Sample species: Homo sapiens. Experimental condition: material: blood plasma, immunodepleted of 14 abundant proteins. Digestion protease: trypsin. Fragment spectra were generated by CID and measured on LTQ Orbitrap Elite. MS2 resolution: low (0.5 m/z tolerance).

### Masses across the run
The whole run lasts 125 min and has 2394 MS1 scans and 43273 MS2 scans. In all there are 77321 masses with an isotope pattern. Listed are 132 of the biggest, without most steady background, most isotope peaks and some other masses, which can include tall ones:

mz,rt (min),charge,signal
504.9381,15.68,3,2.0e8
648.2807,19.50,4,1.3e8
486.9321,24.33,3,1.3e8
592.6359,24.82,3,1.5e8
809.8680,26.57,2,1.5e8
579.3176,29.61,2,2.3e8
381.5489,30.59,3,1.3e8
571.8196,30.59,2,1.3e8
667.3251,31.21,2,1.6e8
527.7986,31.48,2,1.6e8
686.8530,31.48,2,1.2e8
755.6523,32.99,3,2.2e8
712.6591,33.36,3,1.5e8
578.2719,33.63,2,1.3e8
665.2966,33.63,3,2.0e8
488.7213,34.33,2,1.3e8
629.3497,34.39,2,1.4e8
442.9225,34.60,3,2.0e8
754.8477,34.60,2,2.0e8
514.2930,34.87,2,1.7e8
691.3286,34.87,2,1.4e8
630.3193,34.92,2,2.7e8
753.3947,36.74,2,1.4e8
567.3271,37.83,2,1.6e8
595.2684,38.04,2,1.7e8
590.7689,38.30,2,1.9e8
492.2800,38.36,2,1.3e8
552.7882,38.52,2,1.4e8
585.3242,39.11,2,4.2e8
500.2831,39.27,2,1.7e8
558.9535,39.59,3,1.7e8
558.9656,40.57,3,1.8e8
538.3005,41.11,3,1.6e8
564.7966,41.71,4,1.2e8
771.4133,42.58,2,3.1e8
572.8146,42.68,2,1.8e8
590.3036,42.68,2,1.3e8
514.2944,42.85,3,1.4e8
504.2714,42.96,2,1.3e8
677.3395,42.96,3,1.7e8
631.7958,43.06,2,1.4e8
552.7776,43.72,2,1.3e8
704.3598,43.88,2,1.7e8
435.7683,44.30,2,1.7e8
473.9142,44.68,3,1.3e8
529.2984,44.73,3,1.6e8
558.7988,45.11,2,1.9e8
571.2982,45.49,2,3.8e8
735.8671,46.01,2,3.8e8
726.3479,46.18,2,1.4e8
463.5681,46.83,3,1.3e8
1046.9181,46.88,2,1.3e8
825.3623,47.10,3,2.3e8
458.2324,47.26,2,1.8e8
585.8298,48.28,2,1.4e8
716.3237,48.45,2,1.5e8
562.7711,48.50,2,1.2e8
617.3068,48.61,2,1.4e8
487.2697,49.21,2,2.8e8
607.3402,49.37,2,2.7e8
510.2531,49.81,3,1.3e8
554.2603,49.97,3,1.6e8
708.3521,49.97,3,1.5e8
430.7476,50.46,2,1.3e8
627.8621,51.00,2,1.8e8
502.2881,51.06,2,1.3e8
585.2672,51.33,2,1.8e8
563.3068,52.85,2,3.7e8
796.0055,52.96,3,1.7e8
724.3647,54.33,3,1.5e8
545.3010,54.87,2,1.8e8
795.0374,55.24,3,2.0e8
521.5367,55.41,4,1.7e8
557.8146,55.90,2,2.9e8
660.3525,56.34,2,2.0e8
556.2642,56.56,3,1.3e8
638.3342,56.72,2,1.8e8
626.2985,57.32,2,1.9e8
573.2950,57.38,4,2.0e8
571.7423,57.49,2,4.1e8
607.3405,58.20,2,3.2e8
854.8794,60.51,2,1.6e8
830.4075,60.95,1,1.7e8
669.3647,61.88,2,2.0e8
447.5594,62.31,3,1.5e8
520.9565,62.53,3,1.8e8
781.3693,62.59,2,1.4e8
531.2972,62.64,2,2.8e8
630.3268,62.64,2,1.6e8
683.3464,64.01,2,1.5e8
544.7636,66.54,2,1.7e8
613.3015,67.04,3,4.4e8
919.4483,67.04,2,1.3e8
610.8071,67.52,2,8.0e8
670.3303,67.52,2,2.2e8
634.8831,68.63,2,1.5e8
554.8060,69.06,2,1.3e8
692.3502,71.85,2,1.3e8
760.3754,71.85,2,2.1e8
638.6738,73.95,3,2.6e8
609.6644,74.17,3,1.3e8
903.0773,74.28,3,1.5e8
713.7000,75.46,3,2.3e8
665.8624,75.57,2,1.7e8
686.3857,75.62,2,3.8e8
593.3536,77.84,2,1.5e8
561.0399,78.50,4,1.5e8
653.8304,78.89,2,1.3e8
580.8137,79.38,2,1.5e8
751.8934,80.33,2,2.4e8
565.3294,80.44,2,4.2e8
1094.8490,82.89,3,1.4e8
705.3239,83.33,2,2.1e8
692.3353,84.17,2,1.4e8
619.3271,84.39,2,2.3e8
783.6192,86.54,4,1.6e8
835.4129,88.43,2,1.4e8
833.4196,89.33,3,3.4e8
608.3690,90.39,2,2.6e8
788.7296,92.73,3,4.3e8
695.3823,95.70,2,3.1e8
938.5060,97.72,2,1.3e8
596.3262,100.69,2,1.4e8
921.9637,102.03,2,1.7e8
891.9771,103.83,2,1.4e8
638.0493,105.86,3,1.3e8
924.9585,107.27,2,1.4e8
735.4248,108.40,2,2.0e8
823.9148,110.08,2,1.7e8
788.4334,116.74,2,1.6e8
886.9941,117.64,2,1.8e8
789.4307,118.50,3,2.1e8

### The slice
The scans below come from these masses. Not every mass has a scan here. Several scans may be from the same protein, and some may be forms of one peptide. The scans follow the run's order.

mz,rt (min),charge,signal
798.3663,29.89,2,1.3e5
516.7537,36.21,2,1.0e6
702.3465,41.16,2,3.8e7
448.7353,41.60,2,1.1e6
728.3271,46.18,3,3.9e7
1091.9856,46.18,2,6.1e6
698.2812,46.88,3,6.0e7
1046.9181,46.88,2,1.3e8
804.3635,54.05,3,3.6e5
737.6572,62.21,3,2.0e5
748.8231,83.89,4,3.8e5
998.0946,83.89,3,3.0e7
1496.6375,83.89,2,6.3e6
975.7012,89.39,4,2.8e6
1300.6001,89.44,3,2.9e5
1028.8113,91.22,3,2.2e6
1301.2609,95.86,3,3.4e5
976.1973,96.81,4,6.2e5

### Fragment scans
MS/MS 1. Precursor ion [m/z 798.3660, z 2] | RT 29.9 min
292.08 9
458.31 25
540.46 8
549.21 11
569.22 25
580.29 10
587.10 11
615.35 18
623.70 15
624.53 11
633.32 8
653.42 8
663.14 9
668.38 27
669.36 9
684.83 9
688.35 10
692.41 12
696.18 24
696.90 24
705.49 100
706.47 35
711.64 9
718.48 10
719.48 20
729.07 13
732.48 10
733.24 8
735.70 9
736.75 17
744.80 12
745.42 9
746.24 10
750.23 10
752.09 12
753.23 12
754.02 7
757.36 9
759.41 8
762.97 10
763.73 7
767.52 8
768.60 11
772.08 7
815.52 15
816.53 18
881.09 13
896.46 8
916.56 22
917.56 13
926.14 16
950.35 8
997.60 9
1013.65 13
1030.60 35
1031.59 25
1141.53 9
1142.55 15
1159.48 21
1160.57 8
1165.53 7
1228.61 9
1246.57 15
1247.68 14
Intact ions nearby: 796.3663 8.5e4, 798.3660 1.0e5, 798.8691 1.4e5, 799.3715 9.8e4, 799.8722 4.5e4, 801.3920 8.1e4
Identified fragments: 668.38 = y5; 815.52 = y6 +F; 916.56 = y7 +T; 1030.60 = y8 +N; 1159.48 = y9 +E; 580.29 = y9(2+); 1246.57 = y10 +S; 705.49 = y11(2+) +Y; 762.97 = y12(2+) +D; 1142.55 = y9-NH3; 1228.61 = y10-H2O; 1141.53 = b10-NH3 or y9-H2O; 669.36 = y5 isotope; 917.56 = y7 isotope; 1031.59 = y8 isotope; 1160.57 = y9 isotope; 1247.68 = y10 isotope
Proposed sequence: ADYSENTFTEYKK - 99%
From: Vitamin D-binding protein (GC, P02774)

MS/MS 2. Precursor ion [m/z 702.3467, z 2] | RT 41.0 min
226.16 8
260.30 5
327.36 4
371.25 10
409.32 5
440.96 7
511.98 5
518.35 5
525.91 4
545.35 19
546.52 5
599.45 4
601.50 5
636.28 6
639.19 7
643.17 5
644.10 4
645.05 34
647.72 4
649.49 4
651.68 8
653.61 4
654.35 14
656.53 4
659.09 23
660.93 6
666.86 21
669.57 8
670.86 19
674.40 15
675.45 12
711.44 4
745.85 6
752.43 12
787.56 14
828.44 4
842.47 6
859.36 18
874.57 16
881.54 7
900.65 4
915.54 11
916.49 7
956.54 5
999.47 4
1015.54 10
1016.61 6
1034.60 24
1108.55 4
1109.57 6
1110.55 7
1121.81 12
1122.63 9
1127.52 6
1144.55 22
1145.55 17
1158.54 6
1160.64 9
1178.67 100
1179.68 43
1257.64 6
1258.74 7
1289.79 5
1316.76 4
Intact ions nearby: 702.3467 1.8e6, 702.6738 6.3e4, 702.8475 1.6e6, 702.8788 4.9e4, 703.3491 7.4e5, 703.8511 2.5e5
Identified fragments: 260.30 = y2 +IK; 545.35 = y5 +GVE; 674.40 = y6 +E; 787.56 = y7 +L; 874.57 = y8 +S; 1034.60 = y9 +C[Carbamidomethyl]; 1121.81 = y10 +S; 1178.67 = y11 +G; 226.16 = b2 +PQ; 859.36 = b8; 916.49 = b9 +G; 1015.54 = b10 +V; 1144.55 = b11 +E; 1257.64 = b12 +I; 371.25 = y3-H2O; 656.53 = y6-H2O; 1160.64 = y11-H2O; 645.05 = y12-H2O(2+); 599.45 = b6-H2O; 842.47 = b8-NH3; 1127.52 = b11-NH3; 546.52 = y5 isotope; 1122.63 = y10 isotope; 1145.55 = b11 isotope; 1179.68 = y11 isotope
Proposed sequence: PQGSC[Carbamidomethyl]SLEGVEIK - 90%

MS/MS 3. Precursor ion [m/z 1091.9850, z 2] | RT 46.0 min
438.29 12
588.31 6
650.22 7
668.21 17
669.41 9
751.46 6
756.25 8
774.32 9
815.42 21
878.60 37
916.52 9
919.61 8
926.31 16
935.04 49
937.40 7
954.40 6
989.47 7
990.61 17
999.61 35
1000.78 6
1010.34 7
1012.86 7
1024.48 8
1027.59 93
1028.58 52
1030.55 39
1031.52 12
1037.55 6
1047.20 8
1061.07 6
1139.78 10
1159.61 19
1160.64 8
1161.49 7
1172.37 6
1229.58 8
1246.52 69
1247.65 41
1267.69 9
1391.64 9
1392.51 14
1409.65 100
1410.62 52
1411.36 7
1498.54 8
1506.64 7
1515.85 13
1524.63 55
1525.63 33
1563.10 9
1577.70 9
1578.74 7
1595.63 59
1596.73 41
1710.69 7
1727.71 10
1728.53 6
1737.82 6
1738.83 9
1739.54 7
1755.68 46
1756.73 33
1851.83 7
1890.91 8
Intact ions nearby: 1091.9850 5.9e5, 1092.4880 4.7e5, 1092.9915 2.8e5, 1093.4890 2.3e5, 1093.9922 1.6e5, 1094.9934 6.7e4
Compared with scan 1, the neutral mass is about 587.24 Da heavier. Shared peaks include scan 1's y5, y6, y7, y8, y9 and y10.
Identified fragments: 438.29 = y3 +YKK; 668.21 = y5 +TE; 815.42 = y6 +F; 916.52 = y7 +T; 1030.55 = y8 +N; 1159.61 = y9 +E; 1246.52 = y10 +S; 1409.65 = y11 +Y; 1524.63 = y12 +D; 1595.63 = y13 +A; 1755.68 = y14 +C[Carbamidomethyl]; 878.60 = y14(2+); 935.04 = y15(2+) +L; 999.61 = y16(2+) +E; 588.31 = b5; 774.32 = b7 +AD; 937.40 = b8 +Y; 1024.48 = b9 +S; 1267.69 = b11 +EN; 650.22 = y5-H2O; 1229.58 = y10-NH3; 1391.64 = y11-H2O; 1392.51 = y11-NH3; 1506.64 = y12-H2O; 1577.70 = y13-H2O; 1737.82 = y14-H2O; 1738.83 = y14-NH3; 1851.83 = y15-NH3; 990.61 = y16-H2O(2+); 756.25 = b7-H2O; 1498.54 = b13-NH3; 1727.71 = b15-H2O; 1890.91 = b16-H2O; 1031.52 = y8 isotope; 1160.64 = y9 isotope; 1247.65 = y10 isotope; 1410.62 = y11 isotope; 1525.63 = y12 isotope; 1596.73 = y13 isotope; 1756.73 = y14 isotope
Proposed sequence: GQELC[Carbamidomethyl]ADYSENTFTEYKK - 99%
From: Vitamin D-binding protein (GC, P02774)

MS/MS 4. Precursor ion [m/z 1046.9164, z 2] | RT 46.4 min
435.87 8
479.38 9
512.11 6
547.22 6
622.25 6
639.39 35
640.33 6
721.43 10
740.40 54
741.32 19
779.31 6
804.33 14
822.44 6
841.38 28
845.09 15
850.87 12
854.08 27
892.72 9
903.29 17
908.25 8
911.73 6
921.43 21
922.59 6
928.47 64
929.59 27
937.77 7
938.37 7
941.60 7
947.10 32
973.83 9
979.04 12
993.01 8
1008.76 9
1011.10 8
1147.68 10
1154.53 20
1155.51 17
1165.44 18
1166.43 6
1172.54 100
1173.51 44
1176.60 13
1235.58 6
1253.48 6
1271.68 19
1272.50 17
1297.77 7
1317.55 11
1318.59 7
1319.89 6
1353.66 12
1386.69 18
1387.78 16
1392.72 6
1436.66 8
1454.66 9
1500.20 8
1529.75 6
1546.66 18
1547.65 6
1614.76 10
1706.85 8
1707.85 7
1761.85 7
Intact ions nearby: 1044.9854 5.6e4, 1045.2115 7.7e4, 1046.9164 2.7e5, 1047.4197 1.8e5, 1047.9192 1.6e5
Identified fragments: 479.38 = y4; 639.39 = y5 +C[Carbamidomethyl]; 740.40 = y6 +T; 841.38 = y7 +T; 928.47 = y8 +S; 1172.54 = y10 +ED; 1271.68 = y11 +V; 1386.69 = y12 +D; 1546.66 = y13 +C[Carbamidomethyl]; 854.08 = y14(2+) +C[Carbamidomethyl]; 947.10 = y16(2+) +GE; 547.22 = b5; 822.44 = b7 +C[Carbamidomethyl]D; 921.43 = b8 +V; 1165.44 = b10 +ED; 1353.66 = b12 +ST; 1454.66 = b13 +T; 1614.76 = b14 +C[Carbamidomethyl]; 1761.85 = b15 +F; 622.25 = y5-NH3; 1154.53 = y10-H2O; 1253.48 = y11-H2O; 1529.75 = y13-NH3; 845.09 = y14-H2O(2+); 804.33 = b7-H2O; 903.29 = b8-H2O; 1436.66 = b13-H2O; 640.33 = y5 isotope; 741.32 = y6 isotope; 922.59 = b8 isotope; 929.59 = y8 isotope; 1166.43 = b10 isotope; 1173.51 = y10 isotope; 1272.50 = y11 isotope; 1387.78 = y12 isotope; 1547.65 = y13 isotope
Proposed sequence: SLGEC[Carbamidomethyl]C[Carbamidomethyl]DVEDSTTC[Carbamidomethyl]FNAK - 99%
From: Vitamin D-binding protein (GC, P02774)

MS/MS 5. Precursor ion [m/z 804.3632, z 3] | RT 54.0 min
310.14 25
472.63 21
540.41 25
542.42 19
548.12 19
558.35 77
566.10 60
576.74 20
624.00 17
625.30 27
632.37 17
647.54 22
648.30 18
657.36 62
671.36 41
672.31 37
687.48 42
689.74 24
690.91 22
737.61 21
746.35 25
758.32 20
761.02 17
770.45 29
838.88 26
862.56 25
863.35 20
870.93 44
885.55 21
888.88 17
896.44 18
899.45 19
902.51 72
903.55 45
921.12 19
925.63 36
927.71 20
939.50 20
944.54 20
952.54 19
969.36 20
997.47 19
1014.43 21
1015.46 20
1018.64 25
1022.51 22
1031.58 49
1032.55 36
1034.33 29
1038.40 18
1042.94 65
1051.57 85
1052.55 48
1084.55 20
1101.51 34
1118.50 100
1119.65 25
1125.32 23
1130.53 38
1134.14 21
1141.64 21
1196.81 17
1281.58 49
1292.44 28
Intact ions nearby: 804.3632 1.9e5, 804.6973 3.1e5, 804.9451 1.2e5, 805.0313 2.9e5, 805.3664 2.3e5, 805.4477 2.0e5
Identified fragments: 310.14 = y2 +YK; 540.41 = y4 +TE; 687.48 = y5 +F; 902.51 = y7 +NT; 1031.58 = y8 +E; 1118.50 = y9 +S; 1281.58 = y10 +Y; 870.93 = y14(2+); 542.42 = b5; 671.36 = b6 +E; 944.54 = b8 +LC[Carbamidomethyl]; 1130.53 = b10 +AD; 566.10 = b10(2+); 647.54 = b11(2+) +Y; 1051.57 = b18(2+); 1014.43 = y8-NH3; 1101.51 = y9-NH3; 997.47 = b9-H2O; 746.35 = b13-H2O(2+); 903.55 = y7 isotope; 1032.55 = y8 isotope; 1119.65 = y9 isotope
Proposed sequence: IDKGQELC[Carbamidomethyl]ADYSENTFTEYK - 99%
From: Vitamin D-binding protein (GC, P02774)

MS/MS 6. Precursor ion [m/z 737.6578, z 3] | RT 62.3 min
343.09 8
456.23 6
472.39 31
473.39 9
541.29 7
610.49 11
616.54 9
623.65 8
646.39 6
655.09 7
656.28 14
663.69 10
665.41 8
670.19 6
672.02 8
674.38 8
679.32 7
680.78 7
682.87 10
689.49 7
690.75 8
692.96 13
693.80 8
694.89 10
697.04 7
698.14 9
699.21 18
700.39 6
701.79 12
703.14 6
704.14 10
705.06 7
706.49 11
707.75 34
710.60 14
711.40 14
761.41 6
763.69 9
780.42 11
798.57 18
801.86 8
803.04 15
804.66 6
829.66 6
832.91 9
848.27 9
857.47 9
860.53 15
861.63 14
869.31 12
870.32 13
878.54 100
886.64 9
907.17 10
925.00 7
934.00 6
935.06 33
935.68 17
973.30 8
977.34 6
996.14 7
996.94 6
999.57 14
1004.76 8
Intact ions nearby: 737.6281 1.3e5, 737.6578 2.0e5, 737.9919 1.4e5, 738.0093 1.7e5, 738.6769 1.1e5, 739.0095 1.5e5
Identified fragments: 798.57 = y13(2+); 878.54 = y14(2+) +C[Carbamidomethyl]; 935.06 = y15(2+) +L; 999.57 = y16(2+) +E; 343.09 = b3 +[Formyl]-GQE; 456.23 = b4 +L; 670.19 = b6-NH3
Proposed sequence: [Formyl]-GQELC[Carbamidomethyl]ADYSENTFTEYKK - 35%
From: Vitamin D-binding protein (GC, P02774), if the peptide is right

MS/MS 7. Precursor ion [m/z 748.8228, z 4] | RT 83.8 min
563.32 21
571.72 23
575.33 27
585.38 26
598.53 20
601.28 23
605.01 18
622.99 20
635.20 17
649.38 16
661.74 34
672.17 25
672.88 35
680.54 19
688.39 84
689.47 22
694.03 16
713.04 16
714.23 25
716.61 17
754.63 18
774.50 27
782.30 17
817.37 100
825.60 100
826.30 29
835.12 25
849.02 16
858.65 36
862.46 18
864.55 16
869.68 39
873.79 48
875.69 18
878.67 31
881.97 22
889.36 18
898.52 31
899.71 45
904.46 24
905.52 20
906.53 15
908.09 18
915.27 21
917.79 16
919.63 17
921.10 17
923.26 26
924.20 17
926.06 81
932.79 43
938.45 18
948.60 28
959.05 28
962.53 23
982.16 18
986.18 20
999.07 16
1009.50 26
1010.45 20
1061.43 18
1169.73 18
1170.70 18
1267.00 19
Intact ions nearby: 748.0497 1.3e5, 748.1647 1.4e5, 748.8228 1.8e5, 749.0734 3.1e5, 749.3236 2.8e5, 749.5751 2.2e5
Identified fragments: 575.33 = y5; 688.39 = y6 +I; 817.37 = y7 +E; 904.46 = y8 +S; 825.60 = y14(2+); 926.06 = y16(2+) +NS; 782.30 = b7; 1267.00 = b22(2+); 898.52 = b16-H2O(2+); 689.47 = y6 isotope
Proposed sequence: SDFASNC[Carbamidomethyl]C[Carbamidomethyl]SINSPPLYC[Carbamidomethyl]DSEIDAELK - 90%
From: Vitamin D-binding protein (GC, P02774)

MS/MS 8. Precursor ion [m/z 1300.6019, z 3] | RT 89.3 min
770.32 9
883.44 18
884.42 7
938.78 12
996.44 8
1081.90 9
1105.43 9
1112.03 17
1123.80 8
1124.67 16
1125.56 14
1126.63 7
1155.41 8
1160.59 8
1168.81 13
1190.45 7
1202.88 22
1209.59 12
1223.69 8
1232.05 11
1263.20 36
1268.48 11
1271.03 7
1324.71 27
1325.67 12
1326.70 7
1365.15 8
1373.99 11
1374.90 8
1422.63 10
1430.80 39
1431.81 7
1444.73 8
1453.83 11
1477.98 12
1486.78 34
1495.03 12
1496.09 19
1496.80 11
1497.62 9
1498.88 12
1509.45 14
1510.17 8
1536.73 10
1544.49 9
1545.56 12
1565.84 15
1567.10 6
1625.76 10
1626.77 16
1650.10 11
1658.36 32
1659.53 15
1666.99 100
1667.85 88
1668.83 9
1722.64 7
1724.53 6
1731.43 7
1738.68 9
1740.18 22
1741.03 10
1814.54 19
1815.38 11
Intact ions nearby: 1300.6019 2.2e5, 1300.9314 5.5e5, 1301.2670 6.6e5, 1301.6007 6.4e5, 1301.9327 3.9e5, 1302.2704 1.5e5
Identified fragments: 770.32 = y6; 883.44 = y7 +I; 996.44 = y8 +I; 1124.67 = y9 +Q; 1223.69 = y10 +V; 1324.71 = y11 +T; 1496.80 = y13 +GD; 1625.76 = y14 +E; 938.78 = y16(2+) +HL; 1168.81 = y21(2+); 1373.99 = y25(2+); 1430.80 = y26(2+) +N; 1666.99 = y30(2+); 1740.18 = y31(2+) +F; 1263.20 = y33(3+) +C[Carbamidomethyl]F; 1202.88 = b21(2+); 1509.45 = b27(2+); 1565.84 = b28(2+) +I; 1731.43 = y31-H2O(2+); 1081.90 = y19(2+) or b19(2+); 1738.68 = b15 or y15; 884.42 = y7 isotope; 1325.67 = y11 isotope; 1497.62 = y13 isotope
Proposed sequence: LC[Carbamidomethyl]FFPFVENGHSESSGQTHLEGDTVQIIC[Carbamidomethyl]NTGYR - 99%
From: Complement factor H-related protein 1 (CFHR1, Q03591) (or a close relative)

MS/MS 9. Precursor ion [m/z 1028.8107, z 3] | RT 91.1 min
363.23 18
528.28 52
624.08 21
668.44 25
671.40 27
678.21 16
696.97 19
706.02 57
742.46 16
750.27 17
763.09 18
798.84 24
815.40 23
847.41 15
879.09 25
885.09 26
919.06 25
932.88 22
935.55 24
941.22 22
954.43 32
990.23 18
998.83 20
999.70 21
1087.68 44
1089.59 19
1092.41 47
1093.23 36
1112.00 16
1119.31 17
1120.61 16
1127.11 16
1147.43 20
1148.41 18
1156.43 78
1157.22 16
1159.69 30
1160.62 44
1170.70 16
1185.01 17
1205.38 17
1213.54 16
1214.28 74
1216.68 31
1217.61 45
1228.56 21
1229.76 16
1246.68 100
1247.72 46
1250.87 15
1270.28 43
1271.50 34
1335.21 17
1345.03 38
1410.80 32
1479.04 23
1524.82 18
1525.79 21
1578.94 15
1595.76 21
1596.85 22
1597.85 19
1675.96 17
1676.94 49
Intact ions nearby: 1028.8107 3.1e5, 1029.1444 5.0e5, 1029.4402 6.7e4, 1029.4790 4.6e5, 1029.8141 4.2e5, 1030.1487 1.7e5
Identified fragments: 668.44 = y5; 815.40 = y6 +F; 1159.69 = y9 +ENT; 1246.68 = y10 +S; 1524.82 = y12 +DY; 763.09 = y12(2+); 1595.76 = y13 +A; 798.84 = y13(2+); 999.70 = y16(2+) +ELC[Carbamidomethyl]; 1092.41 = y18(2+) +GQ; 1156.43 = y19(2+) +K; 1213.54 = y20(2+) +D; 1270.28 = y21(2+) +I; 847.41 = y21(3+); 1087.68 = b10; 1216.68 = b11 +E; 1675.96 = b15; 528.28 = b5-H2O; 1250.87 = b22-H2O(2+); 624.08 = y10(2+) or y15(3+); 1247.72 = y10 isotope; 1525.79 = y12 isotope; 1596.85 = y13 isotope
Proposed sequence: ELS[Dehydrated]SFIDKGQELC[Carbamidomethyl]ADYSENTFTEYKK - 35%; else ELSS[Dehydrated]FIDKGQELC[Carbamidomethyl]ADYSENTFTEYKK - 35%; else E[Dehydrated]LSSFIDKGQELC[Carbamidomethyl]ADYSENTFTEYKK - 20%
From: Vitamin D-binding protein (GC, P02774)

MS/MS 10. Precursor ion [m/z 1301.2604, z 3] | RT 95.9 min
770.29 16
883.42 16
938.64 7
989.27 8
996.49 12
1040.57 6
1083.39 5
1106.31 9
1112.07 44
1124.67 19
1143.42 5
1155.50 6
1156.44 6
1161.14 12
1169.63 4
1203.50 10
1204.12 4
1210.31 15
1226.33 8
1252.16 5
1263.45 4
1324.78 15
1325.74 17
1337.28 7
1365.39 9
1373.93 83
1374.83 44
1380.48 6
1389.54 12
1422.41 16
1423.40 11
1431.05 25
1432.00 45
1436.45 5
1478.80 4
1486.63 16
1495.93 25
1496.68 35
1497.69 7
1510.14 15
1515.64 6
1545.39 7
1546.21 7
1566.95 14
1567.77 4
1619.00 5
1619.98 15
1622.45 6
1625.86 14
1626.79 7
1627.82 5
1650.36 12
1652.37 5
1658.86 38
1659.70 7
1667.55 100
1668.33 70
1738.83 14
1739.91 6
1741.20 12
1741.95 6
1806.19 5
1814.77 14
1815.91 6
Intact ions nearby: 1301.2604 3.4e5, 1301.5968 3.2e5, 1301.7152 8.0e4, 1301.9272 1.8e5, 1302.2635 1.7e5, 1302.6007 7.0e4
Relative to scan 8, the neutral mass is about 1.98 Da heavier. Shared peaks include that scan's y7, y8, y9, y11, y13, y14, y16(2+) and y25(2+).
Identified fragments: 770.29 = y6; 883.42 = y7 +I; 996.49 = y8 +I; 1124.67 = y9 +Q; 1324.78 = y11 +TV; 1496.68 = y13 +GD; 1625.86 = y14 +E; 1738.83 = y15 +L; 938.64 = y16(2+) +H; 989.27 = y17(2+) +T; 1373.93 = y25(2+); 1432.00 = y26(2+) +N[Deamidated]; 1495.93 = y27(2+) +E; 1667.55 = y30(2+) +PFV; 1112.07 = y30(3+); 1741.20 = y31(2+) +F; 1814.77 = y32(2+) +F; 1210.31 = y32(3+); 1040.57 = b8; 1155.50 = b9 +N[Deamidated]; 1203.50 = b21(2+); 1389.54 = b25(2+); 1510.14 = b27(2+) +QI; 1566.95 = b28(2+) +I; 1478.80 = y13-H2O; 1658.86 = y30-H2O(2+); 1497.69 = y13 isotope; 1626.79 = y14 isotope; 1739.91 = y15 isotope
Proposed sequence: LC[Carbamidomethyl]FFPFVEN[Deamidated]GHSESSGQ[Deamidated]THLEGDTVQIIC[Carbamidomethyl]NTGYR - 60%; else LC[Carbamidomethyl]FFPFVEN[Deamidated]GHSESSGQTHLEGDTVQIIC[Carbamidomethyl]NTGYR at M+1 - 40%
From: Complement factor H-related protein 1 (CFHR1, Q03591) (or a close relative)

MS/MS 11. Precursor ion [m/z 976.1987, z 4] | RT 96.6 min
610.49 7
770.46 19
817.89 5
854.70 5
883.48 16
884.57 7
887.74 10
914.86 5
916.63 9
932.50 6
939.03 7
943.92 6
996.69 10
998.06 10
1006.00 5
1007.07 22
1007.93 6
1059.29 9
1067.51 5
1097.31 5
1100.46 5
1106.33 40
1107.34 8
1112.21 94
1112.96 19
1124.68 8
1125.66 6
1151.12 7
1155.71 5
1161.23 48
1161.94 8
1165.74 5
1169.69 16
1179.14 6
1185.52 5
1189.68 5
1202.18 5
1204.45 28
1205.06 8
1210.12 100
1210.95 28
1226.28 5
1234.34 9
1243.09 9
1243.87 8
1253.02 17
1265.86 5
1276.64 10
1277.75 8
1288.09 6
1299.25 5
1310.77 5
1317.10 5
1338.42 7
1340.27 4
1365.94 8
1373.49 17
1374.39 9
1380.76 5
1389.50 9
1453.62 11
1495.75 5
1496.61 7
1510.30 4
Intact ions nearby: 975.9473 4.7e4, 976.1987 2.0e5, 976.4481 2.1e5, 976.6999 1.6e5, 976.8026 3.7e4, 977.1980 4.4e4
Identified fragments: 610.49 = y5; 770.46 = y6 +C[Carbamidomethyl]; 883.48 = y7 +I; 996.69 = y8 +I; 1124.68 = y9 +Q; 916.63 = y25(3+); 1495.75 = y27(2+) +EN; 1112.21 = y30(3+) +PFV; 1161.23 = y31(3+) +F; 1210.12 = y32(3+) +F; 1389.50 = b25(2+); 1453.62 = b26(2+) +Q; 1007.07 = b27(3+) +I; 1243.09 = b33(3+); 884.57 = y7 isotope
Proposed sequence: LC[Carbamidomethyl]FFPFVENGHSESSGQ[Deamidated]THLEGDTVQIIC[Carbamidomethyl]NTGYR at M+1 - 50%; else LC[Carbamidomethyl]FFPFVENGHSESSGQTHLEGDTVQ[Deamidated]IIC[Carbamidomethyl]NTGYR at M+1 - 25%; else LC[Carbamidomethyl]FFPFVEN[Deamidated]GHSESSGQ[Deamidated]THLEGDTVQIIC[Carbamidomethyl]NTGYR - 10%
From: Complement factor H-related protein 1 (CFHR1, Q03591) (or a close relative)

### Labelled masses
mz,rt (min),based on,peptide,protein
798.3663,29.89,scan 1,ADYSENTFTEYKK,GC
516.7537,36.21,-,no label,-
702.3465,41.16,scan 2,PQGSC[Carbamidomethyl]SLEGVEIK,-
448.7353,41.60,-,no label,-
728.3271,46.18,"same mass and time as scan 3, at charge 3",GQELC[Carbamidomethyl]ADYSENTFTEYKK,GC
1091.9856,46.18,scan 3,GQELC[Carbamidomethyl]ADYSENTFTEYKK,GC
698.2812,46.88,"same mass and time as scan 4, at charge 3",SLGEC[Carbamidomethyl]C[Carbamidomethyl]DVEDSTTC[Carbamidomethyl]FNAK,GC
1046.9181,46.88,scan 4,SLGEC[Carbamidomethyl]C[Carbamidomethyl]DVEDSTTC[Carbamidomethyl]FNAK,GC
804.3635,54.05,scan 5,IDKGQELC[Carbamidomethyl]ADYSENTFTEYK,GC
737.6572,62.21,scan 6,[Formyl]-GQELC[Carbamidomethyl]ADYSENTFTEYKK (only a guess),"GC, if the peptide is right"
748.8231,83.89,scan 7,SDFASNC[Carbamidomethyl]C[Carbamidomethyl]SINSPPLYC[Carbamidomethyl]DSEIDAELK,GC
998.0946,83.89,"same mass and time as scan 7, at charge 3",SDFASNC[Carbamidomethyl]C[Carbamidomethyl]SINSPPLYC[Carbamidomethyl]DSEIDAELK,GC
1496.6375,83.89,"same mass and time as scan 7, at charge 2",SDFASNC[Carbamidomethyl]C[Carbamidomethyl]SINSPPLYC[Carbamidomethyl]DSEIDAELK,GC
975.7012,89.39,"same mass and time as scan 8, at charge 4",LC[Carbamidomethyl]FFPFVENGHSESSGQTHLEGDTVQIIC[Carbamidomethyl]NTGYR,CFHR1 (or a close relative)
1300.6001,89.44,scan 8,LC[Carbamidomethyl]FFPFVENGHSESSGQTHLEGDTVQIIC[Carbamidomethyl]NTGYR,CFHR1 (or a close relative)
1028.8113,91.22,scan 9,ELS[Dehydrated]SFIDKGQELC[Carbamidomethyl]ADYSENTFTEYKK (site uncertain),GC
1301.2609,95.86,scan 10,LC[Carbamidomethyl]FFPFVEN[Deamidated]GHSESSGQ[Deamidated]THLEGDTVQIIC[Carbamidomethyl]NTGYR (modification uncertain),CFHR1 (or a close relative)
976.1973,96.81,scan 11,LC[Carbamidomethyl]FFPFVENGHSESSGQ[Deamidated]THLEGDTVQIIC[Carbamidomethyl]NTGYR at M+1 (modification uncertain),CFHR1 (or a close relative)

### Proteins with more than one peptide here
- Scans 1, 3, 4, 5, 7 and 9: 6 peptides of Vitamin D-binding protein (GC, P02774). These scans cover residues 371-388, 395-420 and 446-471 of its 474 residues. Scan 6 may belong here too.